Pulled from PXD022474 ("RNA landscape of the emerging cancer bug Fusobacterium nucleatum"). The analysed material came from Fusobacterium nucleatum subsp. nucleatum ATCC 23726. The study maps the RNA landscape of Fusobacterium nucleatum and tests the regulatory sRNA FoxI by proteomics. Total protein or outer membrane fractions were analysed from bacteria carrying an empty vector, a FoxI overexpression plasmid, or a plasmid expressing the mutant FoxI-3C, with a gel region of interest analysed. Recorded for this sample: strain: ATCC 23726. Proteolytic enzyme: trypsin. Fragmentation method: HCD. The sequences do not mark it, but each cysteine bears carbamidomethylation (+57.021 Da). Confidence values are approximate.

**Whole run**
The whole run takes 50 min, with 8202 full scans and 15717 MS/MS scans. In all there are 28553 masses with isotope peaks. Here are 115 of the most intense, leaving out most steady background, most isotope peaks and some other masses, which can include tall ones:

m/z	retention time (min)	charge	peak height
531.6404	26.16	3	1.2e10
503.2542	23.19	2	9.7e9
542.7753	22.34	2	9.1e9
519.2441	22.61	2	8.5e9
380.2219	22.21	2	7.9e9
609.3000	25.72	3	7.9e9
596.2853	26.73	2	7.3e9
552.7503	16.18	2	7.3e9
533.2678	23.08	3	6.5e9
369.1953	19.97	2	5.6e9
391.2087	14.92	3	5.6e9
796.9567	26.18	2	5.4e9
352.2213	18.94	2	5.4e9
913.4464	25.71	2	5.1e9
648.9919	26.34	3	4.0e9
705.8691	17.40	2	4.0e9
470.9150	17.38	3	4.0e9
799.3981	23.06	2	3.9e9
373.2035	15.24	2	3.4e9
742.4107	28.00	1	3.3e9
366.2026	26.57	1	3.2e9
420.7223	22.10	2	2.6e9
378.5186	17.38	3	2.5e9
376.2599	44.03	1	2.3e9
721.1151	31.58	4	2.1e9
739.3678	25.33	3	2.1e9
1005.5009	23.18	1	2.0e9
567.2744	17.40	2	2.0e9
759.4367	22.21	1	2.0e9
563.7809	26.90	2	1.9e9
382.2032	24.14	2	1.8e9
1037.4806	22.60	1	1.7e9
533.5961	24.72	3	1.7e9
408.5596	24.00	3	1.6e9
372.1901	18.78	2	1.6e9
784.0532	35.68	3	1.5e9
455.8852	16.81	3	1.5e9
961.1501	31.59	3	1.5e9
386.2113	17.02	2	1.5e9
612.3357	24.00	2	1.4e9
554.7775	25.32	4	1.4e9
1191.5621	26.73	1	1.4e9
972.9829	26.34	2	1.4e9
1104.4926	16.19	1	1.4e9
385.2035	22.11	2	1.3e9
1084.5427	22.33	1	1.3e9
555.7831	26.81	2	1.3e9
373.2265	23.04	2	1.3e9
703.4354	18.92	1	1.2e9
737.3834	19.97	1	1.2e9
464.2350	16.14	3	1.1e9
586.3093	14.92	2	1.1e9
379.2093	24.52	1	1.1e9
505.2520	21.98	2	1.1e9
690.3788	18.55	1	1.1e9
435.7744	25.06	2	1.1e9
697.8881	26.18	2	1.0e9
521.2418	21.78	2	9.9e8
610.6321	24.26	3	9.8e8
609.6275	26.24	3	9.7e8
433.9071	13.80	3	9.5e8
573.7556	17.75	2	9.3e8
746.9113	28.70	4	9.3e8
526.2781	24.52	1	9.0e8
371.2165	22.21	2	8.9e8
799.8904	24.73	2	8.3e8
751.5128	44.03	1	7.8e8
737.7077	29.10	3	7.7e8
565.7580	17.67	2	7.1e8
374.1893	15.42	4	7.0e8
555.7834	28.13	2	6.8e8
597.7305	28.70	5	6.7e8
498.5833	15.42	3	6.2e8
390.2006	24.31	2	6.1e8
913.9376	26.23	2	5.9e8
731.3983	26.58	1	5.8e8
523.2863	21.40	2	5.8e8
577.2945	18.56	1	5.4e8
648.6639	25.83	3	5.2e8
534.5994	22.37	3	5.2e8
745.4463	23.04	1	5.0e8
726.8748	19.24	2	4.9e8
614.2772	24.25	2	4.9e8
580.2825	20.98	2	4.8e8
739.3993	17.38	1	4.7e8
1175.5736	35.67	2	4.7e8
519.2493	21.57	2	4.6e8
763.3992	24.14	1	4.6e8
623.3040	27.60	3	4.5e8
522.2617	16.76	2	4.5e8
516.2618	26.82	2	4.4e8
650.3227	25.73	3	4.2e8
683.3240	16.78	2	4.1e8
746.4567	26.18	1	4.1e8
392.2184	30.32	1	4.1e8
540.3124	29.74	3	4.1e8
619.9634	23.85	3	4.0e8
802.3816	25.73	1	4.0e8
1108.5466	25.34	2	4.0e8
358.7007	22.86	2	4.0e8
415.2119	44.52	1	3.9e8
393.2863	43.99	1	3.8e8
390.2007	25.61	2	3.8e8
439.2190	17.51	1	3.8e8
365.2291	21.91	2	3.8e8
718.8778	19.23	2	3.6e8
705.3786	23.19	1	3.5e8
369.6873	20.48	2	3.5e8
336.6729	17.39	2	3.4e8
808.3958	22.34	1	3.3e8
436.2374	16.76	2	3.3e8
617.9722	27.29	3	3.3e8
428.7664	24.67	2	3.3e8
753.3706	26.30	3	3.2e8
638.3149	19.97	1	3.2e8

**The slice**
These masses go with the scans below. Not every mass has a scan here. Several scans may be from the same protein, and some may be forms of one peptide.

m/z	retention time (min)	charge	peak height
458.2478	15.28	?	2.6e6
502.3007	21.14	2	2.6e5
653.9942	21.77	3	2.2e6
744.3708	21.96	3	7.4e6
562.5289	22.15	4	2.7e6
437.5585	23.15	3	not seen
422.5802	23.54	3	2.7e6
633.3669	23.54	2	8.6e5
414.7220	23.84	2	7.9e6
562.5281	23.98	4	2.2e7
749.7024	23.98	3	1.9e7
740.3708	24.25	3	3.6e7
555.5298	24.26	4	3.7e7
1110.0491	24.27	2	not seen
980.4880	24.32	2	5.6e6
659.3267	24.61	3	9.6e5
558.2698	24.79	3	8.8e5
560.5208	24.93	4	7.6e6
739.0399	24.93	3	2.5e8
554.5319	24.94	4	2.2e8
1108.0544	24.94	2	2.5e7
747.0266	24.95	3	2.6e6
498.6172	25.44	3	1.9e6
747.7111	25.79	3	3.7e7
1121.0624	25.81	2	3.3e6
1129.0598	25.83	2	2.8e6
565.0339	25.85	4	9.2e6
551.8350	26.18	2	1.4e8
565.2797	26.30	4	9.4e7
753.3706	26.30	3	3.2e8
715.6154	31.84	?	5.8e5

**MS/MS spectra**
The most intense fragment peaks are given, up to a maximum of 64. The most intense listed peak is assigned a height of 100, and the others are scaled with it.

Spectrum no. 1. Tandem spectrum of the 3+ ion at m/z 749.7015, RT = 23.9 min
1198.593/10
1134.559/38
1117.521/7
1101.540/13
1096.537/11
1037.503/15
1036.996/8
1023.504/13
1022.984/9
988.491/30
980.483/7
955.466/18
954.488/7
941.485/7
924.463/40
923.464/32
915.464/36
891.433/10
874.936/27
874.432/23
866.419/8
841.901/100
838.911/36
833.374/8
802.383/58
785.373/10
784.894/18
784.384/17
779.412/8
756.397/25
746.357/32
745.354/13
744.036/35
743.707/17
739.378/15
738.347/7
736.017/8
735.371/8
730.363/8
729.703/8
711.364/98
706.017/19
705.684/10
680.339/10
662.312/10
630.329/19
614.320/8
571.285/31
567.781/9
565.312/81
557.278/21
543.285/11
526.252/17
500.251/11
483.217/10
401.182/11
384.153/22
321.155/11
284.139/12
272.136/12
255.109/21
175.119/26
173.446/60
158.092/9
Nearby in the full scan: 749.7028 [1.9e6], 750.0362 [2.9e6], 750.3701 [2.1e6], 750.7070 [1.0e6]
What each peak is: 841.901 [b15(2+)] | 711.364 [y18(3+)] | 565.312 [y4] | 1134.559 [y10] | 838.911 [y14(2+)] | 915.464 [y16-NH3(2+)] | 744.036 [precursor-NH3(3+)] | 746.357 [y12-NH3(2+)] | 923.464 [y8] | 571.285 [b5] | 988.491 [y17(2+)] | 874.936 [y15(2+) M+1] | 175.119 [y1] | 874.432 [y15(2+)] | 384.153 [b3-NH3] | 255.109 [b2-NH3] | 557.278 [b9(2+)] | 955.466 [b17(2+)] | 743.707 [precursor-H2O(3+)] | 784.384 [b14(2+)] | 1037.503 [y9] | 739.378 [b7] | 272.136 [b2] | 321.155 [y2-NH3] | 401.182 [b3] | 500.251 [b4] | 891.433 [b16(2+)] | 680.339 [y5] | 483.217 [b4-NH3] | 158.092 [y1-NH3] | 567.781 [y10(2+)] | 1036.996 [b18(2+)] | 779.412 [y6] | 1117.521 [y10-NH3]
Possible identities:
1. DREVAPAW[Dioxidation]RPNGSVDVQYR [fairly confident]
Source protein: Major outer membrane protein (HMPREF0397_1003, D5RCR8)

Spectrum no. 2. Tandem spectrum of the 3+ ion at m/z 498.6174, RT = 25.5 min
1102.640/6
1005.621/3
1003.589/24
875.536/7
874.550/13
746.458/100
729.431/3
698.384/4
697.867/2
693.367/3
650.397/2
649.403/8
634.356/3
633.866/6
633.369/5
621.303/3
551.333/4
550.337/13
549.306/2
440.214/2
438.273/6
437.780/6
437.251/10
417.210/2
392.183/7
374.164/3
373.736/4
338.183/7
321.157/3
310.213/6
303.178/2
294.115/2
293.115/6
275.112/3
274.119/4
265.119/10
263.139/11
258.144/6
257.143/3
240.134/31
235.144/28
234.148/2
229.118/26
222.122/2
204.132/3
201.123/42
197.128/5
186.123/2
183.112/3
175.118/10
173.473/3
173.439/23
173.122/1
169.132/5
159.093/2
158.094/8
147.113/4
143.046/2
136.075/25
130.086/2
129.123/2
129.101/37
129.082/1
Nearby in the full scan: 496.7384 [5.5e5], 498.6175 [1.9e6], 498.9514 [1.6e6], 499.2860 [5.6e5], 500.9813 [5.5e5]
What each peak is: 746.458 [y6] | 201.123 [a2] | 240.134 [internal EK-H2O] | 235.144 [internal YV-CO] | 229.118 [b2] | 136.075 [immonium Y] | 1003.589 [y8] | 550.337 [y4] | 874.550 [y7] | 263.139 [internal YV] | 265.119 [internal EY-CO] | 437.251 [y3] | 175.118 [y1] | 158.094 [y1-NH3] | 649.403 [y5] | 338.183 [y2] | 392.183 [b3] | 293.115 [internal EY] | 258.144 [internal EK] | 633.866 [y10(2+) M+1] | 310.213 [internal PVI] | 437.780 [y7(2+)] | 633.369 [y10(2+)] | 197.128 [internal PV] | 169.132 [internal PV-CO] | 373.736 [y6(2+)] | 321.157 [y2-NH3] | 729.431 [y6-NH3]
Possible identities:
1. VEYVEKPVIVYR [confident]
Source protein: Major outer membrane protein (HMPREF0397_1003, D5RCR8)

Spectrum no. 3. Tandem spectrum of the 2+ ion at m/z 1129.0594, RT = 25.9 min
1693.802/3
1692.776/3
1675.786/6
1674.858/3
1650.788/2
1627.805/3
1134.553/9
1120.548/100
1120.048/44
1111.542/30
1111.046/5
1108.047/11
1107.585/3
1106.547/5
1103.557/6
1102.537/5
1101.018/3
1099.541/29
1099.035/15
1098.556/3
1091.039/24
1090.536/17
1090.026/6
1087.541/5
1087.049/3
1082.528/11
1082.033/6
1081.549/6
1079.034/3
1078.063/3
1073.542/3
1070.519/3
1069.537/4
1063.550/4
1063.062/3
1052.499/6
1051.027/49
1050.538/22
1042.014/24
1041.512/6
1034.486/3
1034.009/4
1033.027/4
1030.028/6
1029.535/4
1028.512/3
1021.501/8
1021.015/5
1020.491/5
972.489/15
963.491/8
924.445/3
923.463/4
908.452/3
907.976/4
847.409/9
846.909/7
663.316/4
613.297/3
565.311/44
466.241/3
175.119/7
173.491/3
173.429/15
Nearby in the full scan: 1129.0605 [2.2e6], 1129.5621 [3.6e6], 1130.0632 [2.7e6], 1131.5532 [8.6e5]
Compared with scan 1, the neutral mass is about 10.02 Da heavier. The peaks in common include that scan's y1, y4, y8 and y10. Moved by the same mass, divided by the ion's charge: scan 1's b15(2+) to 846.909, b18(2+) to 1042.014.
What each peak is: 1120.548 [precursor-NH3(2+)] | 565.311 [y4] | 1120.048 [precursor-H2O(2+)] | 1042.014 [b18(2+)] | 1050.538 [y18(2+)] | 972.489 [y17(2+)] | 1134.553 [y10] | 847.409 [b15(2+) M+1] | 963.491 [y17-H2O(2+)] | 846.909 [b15(2+)] | 175.119 [y1] | 1675.786 [b15-NH3] | 1106.547 [b9-NH3] | 923.463 [y8] | 663.316 [y5-NH3] | 907.976 [y16(2+)] | 613.297 [b5] | 1627.805 [y14-NH3] | 466.241 [y3]
Possible identities:
1. [Acetyl]-DREVAPAWRPNGSVDVQYR [leaning]
Source protein: Major outer membrane protein (HMPREF0397_1003, D5RCR8), if the peptide is right

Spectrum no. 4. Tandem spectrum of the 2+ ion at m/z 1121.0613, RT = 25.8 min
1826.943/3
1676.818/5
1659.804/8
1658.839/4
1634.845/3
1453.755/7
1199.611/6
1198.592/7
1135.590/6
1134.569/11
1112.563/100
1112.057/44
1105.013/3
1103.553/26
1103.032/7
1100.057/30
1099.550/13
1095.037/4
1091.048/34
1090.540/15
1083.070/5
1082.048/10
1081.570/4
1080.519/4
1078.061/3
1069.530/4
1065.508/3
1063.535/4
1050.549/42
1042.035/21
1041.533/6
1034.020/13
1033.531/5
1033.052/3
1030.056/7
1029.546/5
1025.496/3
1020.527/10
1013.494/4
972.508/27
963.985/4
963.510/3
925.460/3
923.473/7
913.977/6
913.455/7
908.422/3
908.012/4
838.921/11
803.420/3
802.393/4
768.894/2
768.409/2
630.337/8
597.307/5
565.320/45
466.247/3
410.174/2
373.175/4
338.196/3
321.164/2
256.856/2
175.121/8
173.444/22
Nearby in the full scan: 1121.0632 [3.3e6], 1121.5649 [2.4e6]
What each peak is: 1112.563 [precursor-NH3(2+)] | 565.320 [y4] | 1050.549 [y18(2+)] | 972.508 [y17(2+)] | 1042.035 [y18-NH3(2+)] | 1034.020 [b18(2+)] | 838.921 [b15(2+)] | 1134.569 [y10] | 1659.804 [b15-NH3] | 175.121 [y1] | 923.473 [y8] | 597.307 [b5] | 1658.839 [b15-H2O] | 963.985 [y17-NH3(2+)] | 466.247 [y3] | 410.174 [b3-NH3] | 321.164 [y2-NH3]
Possible identities:
1. [Delta:H(2)C(2)]-DREVAPAWRPNGSVDVQYR [doubtful]
Source protein: Major outer membrane protein (HMPREF0397_1003, D5RCR8), if the peptide is right

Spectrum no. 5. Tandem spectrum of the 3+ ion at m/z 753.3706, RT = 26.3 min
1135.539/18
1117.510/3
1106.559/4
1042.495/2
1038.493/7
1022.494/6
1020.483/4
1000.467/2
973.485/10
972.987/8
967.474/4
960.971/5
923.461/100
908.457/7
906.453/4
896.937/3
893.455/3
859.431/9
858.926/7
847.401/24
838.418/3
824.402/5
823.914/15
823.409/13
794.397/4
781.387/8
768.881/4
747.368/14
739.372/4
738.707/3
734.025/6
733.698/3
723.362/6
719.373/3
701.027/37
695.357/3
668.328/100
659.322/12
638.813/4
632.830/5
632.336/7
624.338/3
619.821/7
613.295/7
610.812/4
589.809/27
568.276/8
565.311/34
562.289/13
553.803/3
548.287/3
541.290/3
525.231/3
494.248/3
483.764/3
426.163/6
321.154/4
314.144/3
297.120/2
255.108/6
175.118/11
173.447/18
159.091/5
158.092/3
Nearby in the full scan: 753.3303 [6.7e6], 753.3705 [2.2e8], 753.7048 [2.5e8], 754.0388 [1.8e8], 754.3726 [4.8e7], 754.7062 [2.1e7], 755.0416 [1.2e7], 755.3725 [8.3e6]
What each peak is: none
Possible identities: unknown

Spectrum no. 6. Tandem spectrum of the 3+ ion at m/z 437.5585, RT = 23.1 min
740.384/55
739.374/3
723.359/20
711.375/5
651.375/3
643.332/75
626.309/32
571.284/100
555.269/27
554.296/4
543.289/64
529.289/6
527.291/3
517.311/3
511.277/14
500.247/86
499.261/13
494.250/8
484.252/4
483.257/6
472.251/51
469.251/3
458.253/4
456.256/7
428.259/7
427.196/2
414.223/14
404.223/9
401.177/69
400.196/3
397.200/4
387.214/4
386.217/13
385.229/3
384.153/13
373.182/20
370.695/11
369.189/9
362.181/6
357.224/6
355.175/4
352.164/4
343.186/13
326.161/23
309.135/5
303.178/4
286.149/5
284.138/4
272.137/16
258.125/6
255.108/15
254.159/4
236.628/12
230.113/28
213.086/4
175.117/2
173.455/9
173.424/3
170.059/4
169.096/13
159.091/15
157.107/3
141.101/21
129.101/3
Compared with scan 1, the neutral mass is about 936.43 Da lighter. Shared peaks include scan 1's b2, b3, b4, b5 and b7. Shifted by that mass, divided by the ion's charge: scan 1's y14(2+) to 370.695 (y6(2+) here).
What each peak is: 571.284 [b5] | 500.247 [b4] | 643.332 [y5] | 401.177 [b3] | 543.289 [a5] | 740.384 [y6] | 472.251 [a4] | 626.309 [y5-NH3] | 230.113 [y2] | 555.269 [y4-NH3] | 326.161 [b6-NH3(2+)] | 141.101 [internal AP-CO] | 373.182 [a3] | 723.359 [y6-NH3] | 272.137 [b2] | 159.091 [immonium W] | 255.108 [b2-NH3] | 414.223 [internal AWR] | 511.277 [internal PAWR] | 169.096 [internal AP] | 386.217 [y3] | 343.186 [internal WR] | 384.153 [b3-NH3] | 370.695 [y6(2+)] | 369.189 [y3-NH3] | 456.256 [internal REVA] | 362.181 [y6-NH3(2+)] | 258.125 [internal AW] | 711.375 [a7] | 286.149 [internal RE] | 355.175 [internal PAW] | 213.086 [y2-NH3] | 739.374 [b7]
Possible identities:
1. DREVAPAWRPN [confident]
Source protein: Major outer membrane protein (HMPREF0397_1003, D5RCR8)

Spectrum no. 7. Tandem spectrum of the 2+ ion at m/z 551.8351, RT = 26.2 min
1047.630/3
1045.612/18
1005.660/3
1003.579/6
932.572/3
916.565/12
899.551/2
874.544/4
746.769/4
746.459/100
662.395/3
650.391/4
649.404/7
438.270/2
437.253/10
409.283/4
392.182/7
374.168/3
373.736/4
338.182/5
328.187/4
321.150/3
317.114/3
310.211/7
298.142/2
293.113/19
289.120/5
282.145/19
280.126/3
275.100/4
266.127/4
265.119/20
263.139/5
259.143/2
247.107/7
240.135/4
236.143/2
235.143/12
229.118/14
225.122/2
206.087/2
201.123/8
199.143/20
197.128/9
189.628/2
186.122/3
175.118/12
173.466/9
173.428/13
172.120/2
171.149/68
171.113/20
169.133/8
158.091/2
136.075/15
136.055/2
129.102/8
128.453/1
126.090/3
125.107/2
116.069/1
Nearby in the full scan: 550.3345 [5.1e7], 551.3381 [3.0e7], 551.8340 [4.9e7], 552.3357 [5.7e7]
Relative to scan 2, the neutral mass is about 391.17 Da lighter. Shared peaks include scan 2's y1, y2, y3, y5, y6, y6(2+), y7 and y8.
What each peak is: 746.459 [y6] | 136.075 [immonium Y] | 229.118 [b2] | 175.118 [y1] | 437.253 [y3] | 201.123 [a2] | 649.404 [y5] | 310.211 [internal PVI] | 1003.579 [y8] | 338.182 [y2] | 409.283 [internal PVIV] | 874.544 [y7] | 373.736 [y6(2+)] | 321.150 [y2-NH3] | 158.091 [y1-NH3]
Possible identities:
1. VEKPVIVYR [confident]
Source protein: Major outer membrane protein (HMPREF0397_1003, D5RCR8)

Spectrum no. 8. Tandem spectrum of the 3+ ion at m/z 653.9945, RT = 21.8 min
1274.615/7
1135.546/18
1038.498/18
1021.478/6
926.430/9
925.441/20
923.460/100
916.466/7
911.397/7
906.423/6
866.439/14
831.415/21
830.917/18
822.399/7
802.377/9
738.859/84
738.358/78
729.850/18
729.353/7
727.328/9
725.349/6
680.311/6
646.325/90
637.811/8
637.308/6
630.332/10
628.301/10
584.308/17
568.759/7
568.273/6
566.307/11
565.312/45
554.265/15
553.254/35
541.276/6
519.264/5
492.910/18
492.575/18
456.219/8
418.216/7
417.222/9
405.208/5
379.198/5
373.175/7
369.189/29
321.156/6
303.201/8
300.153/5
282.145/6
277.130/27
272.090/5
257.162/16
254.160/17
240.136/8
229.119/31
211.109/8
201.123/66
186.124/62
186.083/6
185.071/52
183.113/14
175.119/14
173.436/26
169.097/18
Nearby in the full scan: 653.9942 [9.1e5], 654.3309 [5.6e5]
What each peak is: 738.859 [y12-NH3(2+) M+1] | 738.358 [y12-NH3(2+)] | 201.123 [a2] | 565.312 [y4] | 229.119 [b2] | 831.415 [y14(2+) M+1] | 169.097 [internal AP] | 830.917 [y14(2+)] | 254.160 [internal RP] | 866.439 [y7] | 175.119 [y1] | 240.136 [internal APA] | 211.109 [b2-H2O] | 822.399 [y14-NH3(2+)] | 282.145 [b3-H2O] | 321.156 [y2-NH3] | 300.153 [b3] | 519.264 [b9(2+)] | 379.198 [b4-H2O]
Possible identities:
1. EVAPAW[Oxidation]RPNGSVDVQYR [leaning]
2. EVAPAWRP[Oxidation]NGSVDVQYR [doubtful]
The doubt is over which residue is modified.
Source protein: Major outer membrane protein (HMPREF0397_1003, D5RCR8), if the peptide is right

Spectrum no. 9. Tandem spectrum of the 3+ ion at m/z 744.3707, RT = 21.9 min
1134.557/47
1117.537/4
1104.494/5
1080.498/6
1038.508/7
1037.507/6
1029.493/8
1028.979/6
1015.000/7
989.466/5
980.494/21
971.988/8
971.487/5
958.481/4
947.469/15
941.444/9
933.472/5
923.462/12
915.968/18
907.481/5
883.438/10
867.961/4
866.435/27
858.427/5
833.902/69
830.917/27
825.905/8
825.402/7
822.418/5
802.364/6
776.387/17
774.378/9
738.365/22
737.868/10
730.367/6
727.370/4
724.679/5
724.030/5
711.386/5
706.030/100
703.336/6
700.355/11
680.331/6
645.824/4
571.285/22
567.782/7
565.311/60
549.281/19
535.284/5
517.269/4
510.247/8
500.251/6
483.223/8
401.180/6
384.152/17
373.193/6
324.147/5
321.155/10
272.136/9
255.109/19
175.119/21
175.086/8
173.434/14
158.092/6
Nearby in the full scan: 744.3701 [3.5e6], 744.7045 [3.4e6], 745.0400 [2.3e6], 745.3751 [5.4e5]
Relative to scan 1, the neutral mass is about 15.99 Da lighter. Shared peaks include that scan's b5, y1, y4, y5, y8, y9, y10 and y10(2+). Shifted by that mass, divided by the ion's charge: that scan's b9(2+) to 549.281, b14(2+) to 776.387, b15(2+) to 833.902, b16(2+) to 883.438, b17(2+) to 947.469.
What each peak is: 706.030 [y18(3+)] | 833.902 [b15(2+)] | 565.311 [y4] | 1134.557 [y10] | 866.435 [y7] | 830.917 [y14(2+)] | 571.285 [b5] | 738.365 [precursor-H2O(3+)] | 980.494 [y17(2+)] | 175.119 [y1] | 549.281 [b9(2+)] | 255.109 [b2-NH3] | 915.968 [y16(2+)] | 384.152 [b3-NH3] | 776.387 [b14(2+)] | 947.469 [b17(2+)] | 923.462 [y8] | 737.868 [y12-H2O(2+)] | 321.155 [y2-NH3] | 883.438 [b16(2+)] | 272.136 [b2] | 941.444 [b8] | 483.223 [b4-NH3] | 971.988 [y17-NH3(2+)] | 510.247 [y9-H2O(2+)] | 1038.508 [y9 M+1] | 567.782 [y10(2+)] | 680.331 [y5] | 1037.507 [y9] | 500.251 [b4] | 401.180 [b3] | 158.092 [y1-NH3] | 971.487 [y17-H2O(2+)] | 1117.537 [y10-NH3]
Possible identities:
1. DREVAPAW[Oxidation]RPNGSVDVQYR [tentative]
2. DREVAP[Oxidation]AWRPNGSVDVQYR [doubtful]
The doubt is over which residue is modified.
Source protein: Major outer membrane protein (HMPREF0397_1003, D5RCR8), if the peptide is right

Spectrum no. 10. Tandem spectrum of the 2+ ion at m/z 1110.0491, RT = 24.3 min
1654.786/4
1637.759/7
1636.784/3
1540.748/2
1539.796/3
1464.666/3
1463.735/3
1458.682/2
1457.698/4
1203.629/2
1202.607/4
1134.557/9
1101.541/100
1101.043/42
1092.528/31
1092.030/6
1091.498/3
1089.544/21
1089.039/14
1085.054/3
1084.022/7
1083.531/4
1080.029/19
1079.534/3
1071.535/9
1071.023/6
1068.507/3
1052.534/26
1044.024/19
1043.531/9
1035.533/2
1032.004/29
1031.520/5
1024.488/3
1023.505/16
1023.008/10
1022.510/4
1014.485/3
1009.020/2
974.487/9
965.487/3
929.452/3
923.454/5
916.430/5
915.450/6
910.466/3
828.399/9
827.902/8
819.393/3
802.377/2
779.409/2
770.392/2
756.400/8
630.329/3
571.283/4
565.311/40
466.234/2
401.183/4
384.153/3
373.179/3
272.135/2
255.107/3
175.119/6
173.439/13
Against scan 1, the neutral mass is about 28.00 Da lighter. Shared peaks include scan 1's b2, b3, b5, y1, y4, y6, y8 and y10. Shifted by that mass, divided by the ion's charge: scan 1's b14(2+) to 770.392, b15(2+) to 827.902, b18(2+) to 1023.008, y17(2+) to 974.487.
What each peak is: 1101.541 [precursor-NH3(2+)] | 1101.043 [precursor-H2O(2+)] | 565.311 [y4] | 1052.534 [y18(2+)] | 1044.024 [y18-NH3(2+)] | 1023.505 [b18(2+) M+1] | 1023.008 [b18(2+)] | 828.399 [b15(2+) M+1] | 974.487 [y17(2+)] | 1134.557 [y10] | 1043.531 [y18-H2O(2+)] | 827.902 [b15(2+)] | 1637.759 [b15-NH3] | 175.119 [y1] | 923.454 [y8] | 1654.786 [b15] | 401.183 [b3] | 571.283 [b5] | 965.487 [y17-H2O(2+)] | 255.107 [b2-NH3] | 1014.485 [b18-NH3(2+)] | 373.179 [a3] | 819.393 [b15-NH3(2+)] | 384.153 [b3-NH3] | 1068.507 [b9-NH3] | 1636.784 [b15-H2O] | 929.452 [b8] | 1539.796 [b14] | 770.392 [b14(2+)] | 466.234 [y3] | 272.135 [b2] | 779.409 [y6]
Possible identities:
1. DREVAPAW[Trp->Kynurenin]RPNGSVDVQYR [fairly confident]
Source protein: Major outer membrane protein (HMPREF0397_1003, D5RCR8)

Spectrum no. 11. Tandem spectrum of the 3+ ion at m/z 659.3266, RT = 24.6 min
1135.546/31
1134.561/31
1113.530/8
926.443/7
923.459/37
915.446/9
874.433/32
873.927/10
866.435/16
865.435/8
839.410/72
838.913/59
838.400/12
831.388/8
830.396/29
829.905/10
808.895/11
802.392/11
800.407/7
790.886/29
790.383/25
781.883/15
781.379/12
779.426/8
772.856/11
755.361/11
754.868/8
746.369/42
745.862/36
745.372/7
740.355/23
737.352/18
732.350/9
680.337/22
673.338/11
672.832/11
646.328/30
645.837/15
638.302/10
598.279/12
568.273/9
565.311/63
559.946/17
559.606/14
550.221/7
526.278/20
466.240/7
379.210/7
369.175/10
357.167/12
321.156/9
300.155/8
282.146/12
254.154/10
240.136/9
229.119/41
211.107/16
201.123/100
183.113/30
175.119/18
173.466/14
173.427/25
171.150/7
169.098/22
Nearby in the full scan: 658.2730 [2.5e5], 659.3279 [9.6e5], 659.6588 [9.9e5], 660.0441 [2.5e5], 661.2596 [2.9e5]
Against scan 1, the neutral mass is about 271.12 Da lighter. Shared peaks include scan 1's y1, y4, y5, y8, y10, y14(2+) and y15(2+). Shifted by that mass: that scan's b4 to 229.119 (b2 here), b5 to 300.155 (b3 here).
What each peak is: 201.123 [a2] | 839.410 [y14(2+) M+1] | 565.311 [y4] | 838.913 [y14(2+)] | 746.369 [y12-H2O(2+) M+1] | 229.119 [b2] | 923.459 [y8] | 745.862 [y12-H2O(2+)] | 874.433 [y15(2+)] | 1134.561 [y10] | 830.396 [y14-NH3(2+)] | 790.886 [y13(2+) M+1] | 790.383 [y13(2+)] | 680.337 [y5] | 169.098 [internal AP] | 175.119 [y1] | 866.435 [y7] | 211.107 [b2-H2O] | 645.837 [y11(2+)] | 781.883 [y13-NH3(2+)] | 282.146 [b3-H2O] | 781.379 [y13-H2O(2+)] | 829.905 [y14-H2O(2+)] | 321.156 [y2-NH3] | 915.446 [y16-NH3(2+)] | 240.136 [internal APA] | 300.155 [b3] | 865.435 [y15-H2O(2+)] | 754.868 [y12(2+)] | 466.240 [y3]
Possible identities:
1. EVAPAW[Dioxidation]RPNGSVDVQYR [fairly confident]
Source protein: Major outer membrane protein (HMPREF0397_1003, D5RCR8)

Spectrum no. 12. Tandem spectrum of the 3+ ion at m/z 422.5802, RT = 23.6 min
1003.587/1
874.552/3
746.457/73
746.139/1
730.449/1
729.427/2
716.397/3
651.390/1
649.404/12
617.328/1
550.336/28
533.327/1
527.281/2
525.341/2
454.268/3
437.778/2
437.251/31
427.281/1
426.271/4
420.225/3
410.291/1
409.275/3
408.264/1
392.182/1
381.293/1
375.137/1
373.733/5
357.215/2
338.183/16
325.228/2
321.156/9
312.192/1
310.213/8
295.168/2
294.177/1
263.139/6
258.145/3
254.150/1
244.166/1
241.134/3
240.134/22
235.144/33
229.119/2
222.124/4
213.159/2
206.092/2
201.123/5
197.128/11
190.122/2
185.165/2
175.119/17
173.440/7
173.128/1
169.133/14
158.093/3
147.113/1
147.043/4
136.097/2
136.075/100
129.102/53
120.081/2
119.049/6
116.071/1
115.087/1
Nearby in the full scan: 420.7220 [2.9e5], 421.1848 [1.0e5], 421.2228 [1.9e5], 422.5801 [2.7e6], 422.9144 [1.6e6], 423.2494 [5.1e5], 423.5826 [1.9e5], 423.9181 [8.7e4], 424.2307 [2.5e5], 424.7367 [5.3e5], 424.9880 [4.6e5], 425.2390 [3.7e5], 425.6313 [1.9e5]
Relative to scan 7, this peptide measures about 163.06 Da heavier. The peaks in common include that scan's y1, y2, y3, y5, y6, y6(2+), y7 and y8. Shifted by that mass: that scan's b2 to 392.182 (b3 here).
What each peak is: 136.075 [immonium Y] | 746.457 [y6] | 235.144 [a2] | 437.251 [y3] | 550.336 [y4] | 240.134 [internal EK-H2O] | 175.119 [y1] | 338.183 [y2] | 169.133 [internal PV-CO] | 649.404 [y5] | 197.128 [internal PV] | 321.156 [y2-NH3] | 310.213 [internal PVI] | 263.139 [b2] | 373.733 [y6(2+)] | 201.123 [internal VE-CO] | 258.145 [internal EK] | 874.552 [y7] | 716.397 [b6] | 158.093 [y1-NH3] | 454.268 [internal VEKP] | 420.225 [y3-NH3] | 213.159 [internal VI] | 729.427 [y6-NH3] | 185.165 [internal VI-CO] | 357.215 [internal VEK] | 437.778 [y7(2+)] | 229.119 [internal VE] | 1003.587 [y8] | 617.328 [b5] | 392.182 [b3]
Possible identities:
1. YVEKPVIVYR [confident]
Source protein: Major outer membrane protein (HMPREF0397_1003, D5RCR8)

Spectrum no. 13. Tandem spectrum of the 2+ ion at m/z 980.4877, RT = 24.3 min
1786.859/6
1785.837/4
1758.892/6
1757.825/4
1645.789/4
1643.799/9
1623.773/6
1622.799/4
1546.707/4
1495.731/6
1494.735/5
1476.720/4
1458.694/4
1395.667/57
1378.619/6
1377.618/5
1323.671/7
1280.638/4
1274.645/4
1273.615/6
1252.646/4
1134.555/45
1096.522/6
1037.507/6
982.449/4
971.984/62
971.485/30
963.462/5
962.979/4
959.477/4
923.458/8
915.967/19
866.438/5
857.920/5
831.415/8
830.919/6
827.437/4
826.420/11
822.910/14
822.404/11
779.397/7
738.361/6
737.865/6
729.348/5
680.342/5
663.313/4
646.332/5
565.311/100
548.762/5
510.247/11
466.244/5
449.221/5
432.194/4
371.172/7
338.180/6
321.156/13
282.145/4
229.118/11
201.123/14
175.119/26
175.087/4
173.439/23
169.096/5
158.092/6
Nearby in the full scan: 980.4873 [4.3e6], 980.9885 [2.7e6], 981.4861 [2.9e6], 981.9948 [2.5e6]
Against scan 11, the neutral mass is about 16.00 Da lighter. Recurring here: that scan's b2, y1, y3, y4, y5, y7 and y10. Shifted by that mass, divided by the ion's charge: scan 11's y14(2+) to 830.919.
What each peak is: 565.311 [y4] | 971.984 [precursor-NH3(2+)] | 1395.667 [b13] | 1134.555 [y10] | 971.485 [precursor-H2O(2+)] | 175.119 [y1] | 915.967 [y16(2+)] | 201.123 [a2] | 822.910 [y14-NH3(2+) M+1] | 321.156 [y2-NH3] | 822.404 [y14-NH3(2+)] | 229.118 [b2] | 510.247 [b9-H2O(2+)] | 826.420 [b7] | 1643.799 [y14-NH3] | 923.458 [b8] | 831.415 [y14(2+) M+1] | 371.172 [internal PAW[Oxidation]] | 779.397 [y6] | 830.919 [y14(2+)] | 338.180 [y2] | 158.092 [y1-NH3] | 1037.507 [b9] | 1273.615 [y11-NH3] | 738.361 [y12-NH3(2+)] | 737.865 [y12-H2O(2+)] | 1378.619 [b13-NH3] | 1495.731 [b14 M+1] | 857.920 [y15-NH3(2+)] | 1494.735 [b14] | 866.438 [y7] | 449.221 [y3-NH3] | 466.244 [y3] | 680.342 [y5] | 169.096 [internal AP] | 1252.646 [a12] | 663.313 [y5-NH3] | 282.145 [b3-H2O] | 1622.799 [b15] | 1476.720 [b14-H2O] | 1280.638 [b12] | 1785.837 [b16]
Possible identities:
1. EVAPAW[Oxidation]RPNGSVDVQYR [leaning]
Source protein: Major outer membrane protein (HMPREF0397_1003, D5RCR8), if the peptide is right

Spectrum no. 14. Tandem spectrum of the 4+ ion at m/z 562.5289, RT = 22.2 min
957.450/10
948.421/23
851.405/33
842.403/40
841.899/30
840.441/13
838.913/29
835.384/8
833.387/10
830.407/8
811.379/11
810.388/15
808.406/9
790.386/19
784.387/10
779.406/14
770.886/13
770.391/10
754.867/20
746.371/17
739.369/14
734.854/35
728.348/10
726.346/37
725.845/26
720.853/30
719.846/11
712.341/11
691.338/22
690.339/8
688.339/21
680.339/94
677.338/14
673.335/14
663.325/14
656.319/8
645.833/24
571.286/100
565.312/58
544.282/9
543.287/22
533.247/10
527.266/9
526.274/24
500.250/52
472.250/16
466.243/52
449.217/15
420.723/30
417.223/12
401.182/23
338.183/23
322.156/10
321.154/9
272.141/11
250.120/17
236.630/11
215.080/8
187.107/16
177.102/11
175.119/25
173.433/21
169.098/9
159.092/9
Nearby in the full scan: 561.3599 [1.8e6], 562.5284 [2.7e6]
Same neutral mass as scan 1, at another charge, but 2 min earlier. Recurring here: that scan's b7, b14(2+), b15(2+), y1, y4, y5, y6 and y14(2+).
What each peak is: 571.286 [b5] | 680.339 [y5] | 565.312 [y4] | 500.250 [b4] | 466.243 [y3] | 842.403 [b15(2+) M+1] | 726.346 [b13-NH3(2+)] | 734.854 [b13(2+)] | 841.899 [b15(2+)] | 838.913 [y14(2+)] | 725.845 [b13-H2O(2+)] | 175.119 [y1] | 645.833 [y11(2+)] | 401.182 [b3] | 338.183 [y2] | 543.287 [a5] | 691.338 [b12(2+)] | 754.867 [y12(2+)] | 790.386 [y13(2+)] | 472.250 [a4] | 187.107 [internal SV] | 449.217 [y3-NH3] | 739.369 [b7] | 779.406 [y6] | 957.450 [b8] | 833.387 [b15-NH3(2+)] | 784.387 [b14(2+)] | 527.266 [y13(3+)] | 321.154 [y2-NH3] | 169.098 [internal AP] | 159.092 [immonium W] | 830.407 [y14-NH3(2+)]
Possible identities:
1. DREVAPAW[Dioxidation]RPNGSVDVQYR [fairly confident]
Source protein: Major outer membrane protein (HMPREF0397_1003, D5RCR8)

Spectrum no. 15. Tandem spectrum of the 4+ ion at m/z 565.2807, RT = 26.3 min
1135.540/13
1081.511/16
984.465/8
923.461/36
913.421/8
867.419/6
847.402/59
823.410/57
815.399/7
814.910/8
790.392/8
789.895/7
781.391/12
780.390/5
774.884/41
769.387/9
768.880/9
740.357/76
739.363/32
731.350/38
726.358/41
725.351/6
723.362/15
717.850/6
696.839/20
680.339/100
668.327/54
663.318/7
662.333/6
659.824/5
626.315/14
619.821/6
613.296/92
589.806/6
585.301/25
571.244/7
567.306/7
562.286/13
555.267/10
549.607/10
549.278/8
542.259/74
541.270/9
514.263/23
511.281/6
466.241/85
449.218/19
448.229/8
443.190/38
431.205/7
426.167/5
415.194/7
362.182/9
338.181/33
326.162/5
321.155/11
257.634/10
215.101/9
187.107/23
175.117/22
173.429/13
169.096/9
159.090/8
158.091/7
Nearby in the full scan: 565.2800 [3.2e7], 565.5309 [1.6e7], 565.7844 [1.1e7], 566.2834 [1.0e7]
What each peak is: none
Possible identities: no peptide assigned

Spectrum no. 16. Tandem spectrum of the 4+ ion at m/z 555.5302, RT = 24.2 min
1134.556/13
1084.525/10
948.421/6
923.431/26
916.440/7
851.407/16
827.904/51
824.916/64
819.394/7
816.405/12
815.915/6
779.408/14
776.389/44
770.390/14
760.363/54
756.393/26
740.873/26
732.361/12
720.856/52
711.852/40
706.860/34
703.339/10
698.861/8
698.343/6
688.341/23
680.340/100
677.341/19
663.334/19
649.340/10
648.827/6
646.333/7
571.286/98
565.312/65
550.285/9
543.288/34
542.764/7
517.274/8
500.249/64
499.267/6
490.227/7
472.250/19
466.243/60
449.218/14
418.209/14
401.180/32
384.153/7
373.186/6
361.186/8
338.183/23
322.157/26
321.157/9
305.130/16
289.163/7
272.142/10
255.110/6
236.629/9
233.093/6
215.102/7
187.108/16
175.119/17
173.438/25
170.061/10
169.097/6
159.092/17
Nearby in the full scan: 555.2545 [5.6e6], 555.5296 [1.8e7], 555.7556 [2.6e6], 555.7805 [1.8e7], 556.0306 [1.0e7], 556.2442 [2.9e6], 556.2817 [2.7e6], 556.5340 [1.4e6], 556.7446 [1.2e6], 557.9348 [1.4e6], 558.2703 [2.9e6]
The same neutral mass as scan 10, at another charge and at about the same time. The peaks in common include scan 10's b5, b14(2+), b15(2+), y1, y3, y4, y6 and y10.
What each peak is: 680.340 [y5] | 571.286 [b5] | 565.312 [y4] | 824.916 [y14(2+)] | 500.249 [b4] | 466.243 [y3] | 720.856 [b13(2+)] | 827.904 [b15(2+)] | 776.389 [y13(2+)] | 711.852 [b13-H2O(2+)] | 543.288 [a5] | 401.180 [b3] | 740.873 [y12(2+)] | 338.183 [y2] | 677.341 [b12(2+)] | 472.250 [a4] | 175.119 [y1] | 159.092 [immonium W] | 187.108 [internal SV] | 449.218 [y3-NH3] | 779.408 [y6] | 770.390 [b14(2+)] | 1134.556 [y10] | 732.361 [y12-NH3(2+)] | 816.405 [y14-NH3(2+)] | 321.157 [y2-NH3] | 550.285 [y14(3+)] | 361.186 [b7-H2O(2+)] | 384.153 [b3-NH3] | 215.102 [internal VD] | 819.394 [b15-NH3(2+)] | 255.110 [b2-NH3] | 169.097 [internal AP] | 815.915 [y14-H2O(2+)] | 373.186 [a3] | 648.827 [b11(2+)]
Possible identities:
1. DREVAPAW[Trp->Kynurenin]RPNGSVDVQYR [fairly confident]
Source protein: Major outer membrane protein (HMPREF0397_1003, D5RCR8)

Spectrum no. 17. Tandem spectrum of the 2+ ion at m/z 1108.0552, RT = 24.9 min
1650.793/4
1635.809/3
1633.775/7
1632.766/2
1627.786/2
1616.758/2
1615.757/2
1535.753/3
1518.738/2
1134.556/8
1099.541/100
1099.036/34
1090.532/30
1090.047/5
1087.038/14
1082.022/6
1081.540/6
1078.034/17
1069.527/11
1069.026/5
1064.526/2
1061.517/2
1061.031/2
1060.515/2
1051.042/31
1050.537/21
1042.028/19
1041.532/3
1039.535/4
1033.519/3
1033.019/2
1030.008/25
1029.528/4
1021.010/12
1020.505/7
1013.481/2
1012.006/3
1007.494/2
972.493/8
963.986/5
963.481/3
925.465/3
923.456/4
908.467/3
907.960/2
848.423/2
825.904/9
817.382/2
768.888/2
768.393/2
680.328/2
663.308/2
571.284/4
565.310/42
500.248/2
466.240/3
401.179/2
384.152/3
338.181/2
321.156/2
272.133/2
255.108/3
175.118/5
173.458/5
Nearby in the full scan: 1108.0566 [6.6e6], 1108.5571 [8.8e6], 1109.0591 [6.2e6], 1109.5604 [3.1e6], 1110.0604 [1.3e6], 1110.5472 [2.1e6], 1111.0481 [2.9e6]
Against scan 10, this peptide measures about 3.99 Da lighter. The peaks in common include scan 10's b2, b3, b5, y1, y3, y4, y8 and y10. Moved by the same mass, divided by the ion's charge: that scan's b8 to 925.465, b14(2+) to 768.393, b15 to 1650.793, b15(2+) to 825.904, b18(2+) to 1021.010.
What each peak is: 1099.541 [precursor-NH3(2+)] | 565.310 [y4] | 1099.036 [precursor-H2O(2+)] | 1051.042 [y18(2+) M+1] | 1050.537 [y18(2+)] | 1042.028 [y18-NH3(2+)] | 1021.010 [b18(2+)] | 825.904 [b15(2+)] | 972.493 [y17(2+)] | 1134.556 [y10] | 1633.775 [b15-NH3] | 1081.540 [b9] | 963.986 [y17-NH3(2+)] | 175.118 [y1] | 1650.793 [b15] | 923.456 [y8] | 571.284 [b5] | 1535.753 [b14] | 255.108 [b2-NH3] | 384.152 [b3-NH3] | 925.465 [b8] | 1041.532 [y18-H2O(2+)] | 908.467 [y16(2+) M+1] | 963.481 [y17-H2O(2+)] | 1012.006 [b18-H2O(2+)] | 466.240 [y3] | 1064.526 [b9-NH3] | 663.308 [y5-NH3] | 401.179 [b3] | 1632.766 [b15-H2O] | 338.181 [y2] | 272.133 [b2] | 680.328 [y5] | 321.156 [y2-NH3] | 817.382 [b15-NH3(2+)] | 1627.786 [y14-NH3] | 500.248 [b4] | 1518.738 [b14-NH3] | 768.888 [b14(2+) M+1] | 768.393 [b14(2+)] | 848.423 [y7-H2O] | 907.960 [y16(2+)]
Possible identities:
1. DREVAPAWRPNGSVDVQYR [confident]
Source protein: Major outer membrane protein (HMPREF0397_1003, D5RCR8)

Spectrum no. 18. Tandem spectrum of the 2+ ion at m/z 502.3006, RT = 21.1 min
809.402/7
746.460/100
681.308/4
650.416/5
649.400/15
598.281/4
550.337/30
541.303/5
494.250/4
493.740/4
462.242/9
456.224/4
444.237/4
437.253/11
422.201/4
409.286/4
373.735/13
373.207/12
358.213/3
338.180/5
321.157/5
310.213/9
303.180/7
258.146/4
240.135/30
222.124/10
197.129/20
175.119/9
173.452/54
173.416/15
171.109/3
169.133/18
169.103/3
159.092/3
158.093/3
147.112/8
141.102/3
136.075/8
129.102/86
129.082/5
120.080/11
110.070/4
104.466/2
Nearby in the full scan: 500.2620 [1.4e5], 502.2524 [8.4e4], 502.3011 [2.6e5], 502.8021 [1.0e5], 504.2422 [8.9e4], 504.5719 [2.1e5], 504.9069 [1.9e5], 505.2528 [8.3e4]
Against scan 7, this peptide measures about 99.07 Da lighter. The peaks in common include scan 7's y1, y2, y3, y5, y6 and y6(2+).
What each peak is: 746.460 [y6] | 240.135 [b2-H2O] | 550.337 [y4] | 197.129 [internal PV] | 169.133 [internal PV-CO] | 649.400 [y5] | 373.735 [y6(2+)] | 437.253 [y3] | 175.119 [y1] | 310.213 [internal PVI] | 136.075 [immonium Y] | 338.180 [y2] | 321.157 [y2-NH3] | 409.286 [internal PVIV] | 258.146 [b2] | 158.093 [y1-NH3]
Possible identities:
1. EKPVIVYR [confident]
Source protein: Major outer membrane protein (HMPREF0397_1003, D5RCR8)

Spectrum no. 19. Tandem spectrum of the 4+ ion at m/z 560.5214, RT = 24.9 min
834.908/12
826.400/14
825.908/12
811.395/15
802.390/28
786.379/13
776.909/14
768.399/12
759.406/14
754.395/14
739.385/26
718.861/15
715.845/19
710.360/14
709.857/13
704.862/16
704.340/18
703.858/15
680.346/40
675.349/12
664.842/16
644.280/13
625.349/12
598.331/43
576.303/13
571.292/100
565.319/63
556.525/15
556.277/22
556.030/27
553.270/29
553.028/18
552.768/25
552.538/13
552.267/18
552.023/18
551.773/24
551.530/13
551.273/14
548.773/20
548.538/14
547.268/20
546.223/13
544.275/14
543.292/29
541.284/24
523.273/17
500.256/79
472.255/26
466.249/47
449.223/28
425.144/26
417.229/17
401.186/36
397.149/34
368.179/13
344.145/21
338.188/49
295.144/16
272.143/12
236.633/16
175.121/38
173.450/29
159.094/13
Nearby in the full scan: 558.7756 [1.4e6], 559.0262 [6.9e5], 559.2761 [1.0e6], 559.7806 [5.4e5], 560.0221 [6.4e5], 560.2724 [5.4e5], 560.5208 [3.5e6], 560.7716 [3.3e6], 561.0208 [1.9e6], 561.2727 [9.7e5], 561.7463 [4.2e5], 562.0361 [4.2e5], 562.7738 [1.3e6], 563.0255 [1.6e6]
Relative to scan 17, this peptide measures about 23.96 Da heavier. The peaks in common include scan 17's b3, b4, b5, b14(2+), y1, y2, y3 and y4.
What each peak is: 571.292 [b5] | 500.256 [b4] | 565.319 [y4] | 338.188 [y2] | 466.249 [y3] | 175.121 [y1] | 401.186 [b3] | 449.223 [y3-NH3] | 556.030 [precursor-H2O(4+)] | 472.255 [a4] | 739.385 [b7] | 541.284 [b9(2+)] | 556.277 [precursor-NH3(4+)] | 344.145 [y5-NH3(2+)] | 556.525 [precursor-NH3(4+) M+1] | 718.861 [b13(2+)] | 759.406 [b14-H2O(2+)] | 826.400 [y14-NH3(2+)] | 710.360 [b13-NH3(2+)] | 786.379 [y13(2+)] | 159.094 [immonium W] | 709.857 [b13-H2O(2+)] | 272.143 [b2] | 825.908 [y14-H2O(2+)] | 834.908 [y14(2+)] | 675.349 [b12(2+)] | 768.399 [b14(2+)]
Possible identities:
1. DREVAPAWRPNGSVDVQYR with an aluminium ion in place of three protons (+23.958 Da) (unlocalised) [fairly confident]
Source protein: Major outer membrane protein (HMPREF0397_1003, D5RCR8)

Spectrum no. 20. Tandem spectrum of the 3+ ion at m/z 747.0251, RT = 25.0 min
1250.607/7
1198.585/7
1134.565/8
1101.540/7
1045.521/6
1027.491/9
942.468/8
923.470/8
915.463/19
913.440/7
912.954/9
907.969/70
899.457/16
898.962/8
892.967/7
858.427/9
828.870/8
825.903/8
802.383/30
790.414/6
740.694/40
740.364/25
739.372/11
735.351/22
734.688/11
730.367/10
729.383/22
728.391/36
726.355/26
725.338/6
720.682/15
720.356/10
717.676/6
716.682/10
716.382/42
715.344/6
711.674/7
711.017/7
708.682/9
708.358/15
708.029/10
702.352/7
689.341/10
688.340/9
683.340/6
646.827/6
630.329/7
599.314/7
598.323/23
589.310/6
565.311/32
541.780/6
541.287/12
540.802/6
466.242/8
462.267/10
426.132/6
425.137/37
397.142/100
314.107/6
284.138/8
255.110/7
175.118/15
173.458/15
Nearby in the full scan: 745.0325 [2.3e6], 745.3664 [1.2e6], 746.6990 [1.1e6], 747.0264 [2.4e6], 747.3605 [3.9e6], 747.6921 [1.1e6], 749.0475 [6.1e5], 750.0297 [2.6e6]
What each peak is: 397.142 [a3] | 907.969 [y16(2+)] | 425.137 [b3] | 565.311 [y4] | 899.457 [y16-NH3(2+)] | 175.118 [y1] | 730.367 [y12-NH3(2+)] | 858.427 [y15(2+)] | 708.682 [y18(3+)] | 828.870 [b15-H2O(2+)] | 466.242 [y3] | 923.470 [y8] | 1134.565 [y10] | 898.962 [y16-H2O(2+)] | 255.110 [b2-NH3]
Possible identities:
1. DREVAPAWRPNGSVDVQYR and an aluminium ion in place of three protons (+23.958 Da), position not fixed by the fragments [tentative]
Source protein: Major outer membrane protein (HMPREF0397_1003, D5RCR8), if the peptide is right

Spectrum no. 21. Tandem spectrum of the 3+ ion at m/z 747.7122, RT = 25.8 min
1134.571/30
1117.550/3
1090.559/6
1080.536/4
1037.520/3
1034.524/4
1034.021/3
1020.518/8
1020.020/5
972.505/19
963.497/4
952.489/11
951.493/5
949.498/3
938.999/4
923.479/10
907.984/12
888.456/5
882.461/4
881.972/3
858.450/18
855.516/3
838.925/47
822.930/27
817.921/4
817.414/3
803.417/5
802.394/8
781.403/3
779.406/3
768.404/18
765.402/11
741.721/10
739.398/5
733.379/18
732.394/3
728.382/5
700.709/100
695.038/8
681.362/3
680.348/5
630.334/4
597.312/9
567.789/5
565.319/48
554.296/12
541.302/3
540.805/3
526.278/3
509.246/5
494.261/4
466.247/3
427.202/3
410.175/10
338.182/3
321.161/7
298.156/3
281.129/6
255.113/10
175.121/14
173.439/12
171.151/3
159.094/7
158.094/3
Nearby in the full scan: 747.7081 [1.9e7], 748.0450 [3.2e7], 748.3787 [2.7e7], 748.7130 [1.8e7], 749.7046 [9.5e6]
Against scan 17, the neutral mass is about 26.02 Da heavier. Recurring here: that scan's y1, y3, y4, y10 and y17(2+). Shifted by that mass, divided by the ion's charge: that scan's b2 to 298.156, b3 to 427.202, b5 to 597.312, b8 to 951.493, b14(2+) to 781.403.
What each peak is: 700.709 [y18(3+)] | 565.319 [y4] | 838.925 [b15(2+)] | 1134.571 [y10] | 822.930 [y14(2+)] | 972.505 [y17(2+)] | 858.450 [y15(2+)] | 175.121 [y1] | 907.984 [y16(2+)] | 554.296 [b9(2+)] | 952.489 [b17(2+)] | 765.402 [b7] | 410.175 [b3-NH3] | 741.721 [precursor-H2O(3+)] | 923.479 [y8] | 597.312 [b5] | 159.094 [immonium W] | 321.161 [y2-NH3] | 1090.559 [b9-NH3] | 281.129 [b2-NH3] | 509.246 [b4-NH3] | 888.456 [b16(2+)] | 567.789 [y10(2+)] | 951.493 [b8] | 680.348 [y5] | 1034.524 [b18(2+) M+1] | 963.497 [y17-H2O(2+)] | 1117.550 [y10-NH3] | 158.094 [y1-NH3] | 1037.520 [y9] | 1034.021 [b18(2+)] | 427.202 [b3] | 466.247 [y3] | 781.403 [b14(2+)] | 298.156 [b2]
Possible identities:
1. [Delta:H(2)C(2)]-DREVAPAWRPNGSVDVQYR [leaning]
Source protein: Major outer membrane protein (HMPREF0397_1003, D5RCR8), if the peptide is right

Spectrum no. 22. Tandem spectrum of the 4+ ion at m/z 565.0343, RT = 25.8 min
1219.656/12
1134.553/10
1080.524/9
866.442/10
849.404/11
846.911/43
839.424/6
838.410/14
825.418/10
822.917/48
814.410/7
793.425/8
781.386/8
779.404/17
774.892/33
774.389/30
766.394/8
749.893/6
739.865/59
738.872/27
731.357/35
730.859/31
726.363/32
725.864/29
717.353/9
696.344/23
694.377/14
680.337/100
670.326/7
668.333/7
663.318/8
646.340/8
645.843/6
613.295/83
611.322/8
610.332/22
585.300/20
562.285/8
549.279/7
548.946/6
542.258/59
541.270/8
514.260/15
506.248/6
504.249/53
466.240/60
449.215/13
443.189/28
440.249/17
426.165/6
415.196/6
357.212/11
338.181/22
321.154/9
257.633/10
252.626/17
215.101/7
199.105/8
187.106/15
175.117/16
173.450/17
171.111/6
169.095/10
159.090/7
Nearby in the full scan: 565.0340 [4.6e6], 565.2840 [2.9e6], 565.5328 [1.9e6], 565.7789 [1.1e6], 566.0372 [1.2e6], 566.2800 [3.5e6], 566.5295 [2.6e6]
Against scan 17, the neutral mass is about 42.01 Da heavier. The peaks in common include that scan's y1, y2, y3, y5 and y10. Shifted by that mass, divided by the ion's charge: that scan's b3 to 443.189, b4 to 542.258, b5 to 613.295, b15(2+) to 846.911.
What each peak is: 680.337 [y5] | 613.295 [b5] | 466.240 [y3] | 542.258 [b4] | 739.865 [b13(2+)] | 822.917 [y14(2+)] | 846.911 [b15(2+)] | 731.357 [b13-H2O(2+) M+1] | 774.892 [y13(2+) M+1] | 730.859 [b13-H2O(2+)] | 774.389 [y13(2+)] | 443.189 [b3] | 738.872 [y12(2+)] | 696.344 [b12(2+)] | 338.181 [y2] | 585.300 [a5] | 779.404 [y6] | 175.117 [y1] | 187.106 [internal SV] | 514.260 [a4] | 449.215 [y3-NH3] | 849.404 [y7-NH3] | 169.095 [internal AP] | 866.442 [y7] | 1134.553 [y10] | 321.154 [y2-NH3] | 781.386 [b7] | 562.285 [b9(2+)] | 663.318 [y5-NH3] | 549.279 [y14(3+) M+1] | 814.410 [y14-NH3(2+)] | 215.101 [internal VD] | 159.090 [immonium W] | 548.946 [y14(3+)] | 426.165 [b3-NH3] | 415.196 [a3]
Possible identities:
1. [Acetyl]-DREVAPAWRPNGSVDVQYR [leaning]
Source protein: Major outer membrane protein (HMPREF0397_1003, D5RCR8), if the peptide is right

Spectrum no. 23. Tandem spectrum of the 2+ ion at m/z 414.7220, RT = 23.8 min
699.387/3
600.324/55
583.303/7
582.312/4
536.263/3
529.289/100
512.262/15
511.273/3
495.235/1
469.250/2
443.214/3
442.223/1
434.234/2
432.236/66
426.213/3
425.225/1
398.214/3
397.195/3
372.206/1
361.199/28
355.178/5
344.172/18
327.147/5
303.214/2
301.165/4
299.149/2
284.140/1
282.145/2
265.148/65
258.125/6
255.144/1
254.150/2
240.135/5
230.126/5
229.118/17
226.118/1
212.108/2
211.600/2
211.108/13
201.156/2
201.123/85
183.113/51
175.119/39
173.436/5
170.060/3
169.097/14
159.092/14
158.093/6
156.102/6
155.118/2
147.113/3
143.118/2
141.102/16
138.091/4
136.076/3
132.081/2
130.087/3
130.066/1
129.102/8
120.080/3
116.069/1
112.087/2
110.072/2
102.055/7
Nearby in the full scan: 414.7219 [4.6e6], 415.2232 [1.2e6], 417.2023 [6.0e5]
Relative to scan 11, this peptide measures about 1147.53 Da lighter. Recurring here: that scan's b2 and y1. Moved by the same mass, divided by the ion's charge: that scan's y14(2+) to 265.148 (y4(2+) here).
What each peak is: 529.289 [y4] | 201.123 [a2] | 432.236 [y3] | 265.148 [y4(2+)] | 600.324 [y5] | 175.119 [y1] | 361.199 [y2] | 344.172 [y2-NH3] | 229.118 [b2] | 141.102 [internal AP-CO] | 512.262 [y4-NH3] | 169.097 [internal AP] | 159.092 [immonium W] | 211.108 [b2-H2O] | 583.303 [y5-NH3] | 102.055 [a1] | 258.125 [internal AW] | 158.093 [y1-NH3] | 355.178 [internal PAW] | 240.135 [internal APA] | 426.213 [internal APAW] | 282.145 [b3-H2O] | 112.087 [immonium R-NH3]
Possible identities:
1. EVAPAWR [confident]
Source protein: Major outer membrane protein (HMPREF0397_1003, D5RCR8)

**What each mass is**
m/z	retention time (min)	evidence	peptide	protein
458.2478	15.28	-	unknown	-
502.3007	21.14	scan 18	EKPVIVYR	Major outer membrane protein (D5RCR8)
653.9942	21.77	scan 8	EVAPAW[Oxidation]RPNGSVDVQYR (uncertain)	Major outer membrane protein (D5RCR8), if the peptide is right
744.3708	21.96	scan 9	DREVAPAW[Oxidation]RPNGSVDVQYR (uncertain)	Major outer membrane protein (D5RCR8), if the peptide is right
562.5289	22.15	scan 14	DREVAPAW[Dioxidation]RPNGSVDVQYR	Major outer membrane protein (D5RCR8)
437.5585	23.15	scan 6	DREVAPAWRPN	Major outer membrane protein (D5RCR8)
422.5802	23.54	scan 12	YVEKPVIVYR	Major outer membrane protein (D5RCR8)
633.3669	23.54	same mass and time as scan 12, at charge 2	YVEKPVIVYR	Major outer membrane protein (D5RCR8)
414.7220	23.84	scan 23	EVAPAWR	Major outer membrane protein (D5RCR8)
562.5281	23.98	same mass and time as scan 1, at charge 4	DREVAPAW[Dioxidation]RPNGSVDVQYR	Major outer membrane protein (D5RCR8)
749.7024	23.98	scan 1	DREVAPAW[Dioxidation]RPNGSVDVQYR	Major outer membrane protein (D5RCR8)
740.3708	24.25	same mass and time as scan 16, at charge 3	DREVAPAW[Trp->Kynurenin]RPNGSVDVQYR	Major outer membrane protein (D5RCR8)
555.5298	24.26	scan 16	DREVAPAW[Trp->Kynurenin]RPNGSVDVQYR	Major outer membrane protein (D5RCR8)
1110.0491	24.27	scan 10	DREVAPAW[Trp->Kynurenin]RPNGSVDVQYR	Major outer membrane protein (D5RCR8)
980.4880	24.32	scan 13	EVAPAW[Oxidation]RPNGSVDVQYR (uncertain)	Major outer membrane protein (D5RCR8), if the peptide is right
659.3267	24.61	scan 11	EVAPAW[Dioxidation]RPNGSVDVQYR	Major outer membrane protein (D5RCR8)
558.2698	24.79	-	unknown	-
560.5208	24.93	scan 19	DREVAPAWRPNGSVDVQYR, carrying an aluminium ion in place of three protons (+23.958 Da) at an undetermined site	Major outer membrane protein (D5RCR8)
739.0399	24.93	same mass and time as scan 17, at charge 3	DREVAPAWRPNGSVDVQYR	Major outer membrane protein (D5RCR8)
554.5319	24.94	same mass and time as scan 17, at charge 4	DREVAPAWRPNGSVDVQYR	Major outer membrane protein (D5RCR8)
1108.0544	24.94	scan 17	DREVAPAWRPNGSVDVQYR	Major outer membrane protein (D5RCR8)
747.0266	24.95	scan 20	DREVAPAWRPNGSVDVQYR with an aluminium ion in place of three protons (+23.958 Da); the site is not settled (only a guess)	Major outer membrane protein (D5RCR8), if the peptide is right
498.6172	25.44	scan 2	VEYVEKPVIVYR	Major outer membrane protein (D5RCR8)
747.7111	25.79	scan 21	[Delta:H(2)C(2)]-DREVAPAWRPNGSVDVQYR (uncertain)	Major outer membrane protein (D5RCR8), if the peptide is right
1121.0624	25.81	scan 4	[Delta:H(2)C(2)]-DREVAPAWRPNGSVDVQYR (only a guess)	Major outer membrane protein (D5RCR8), if the peptide is right
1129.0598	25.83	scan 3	[Acetyl]-DREVAPAWRPNGSVDVQYR (uncertain)	Major outer membrane protein (D5RCR8), if the peptide is right
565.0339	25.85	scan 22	[Acetyl]-DREVAPAWRPNGSVDVQYR (uncertain)	Major outer membrane protein (D5RCR8), if the peptide is right
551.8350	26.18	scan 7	VEKPVIVYR	Major outer membrane protein (D5RCR8)
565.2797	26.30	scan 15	unknown	-
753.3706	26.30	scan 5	unknown	-
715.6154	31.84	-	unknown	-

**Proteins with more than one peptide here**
- Scans 1, 2, 6, 7, 10, 11, 12, 14, 16, 17, 18, 19 and 23: 8 peptides of Major outer membrane protein (HMPREF0397_1003, D5RCR8). These scans cover residues 35-65 of its 368 residues. Scans 3, 4, 8, 9, 13, 20, 21 and 22 may belong here too.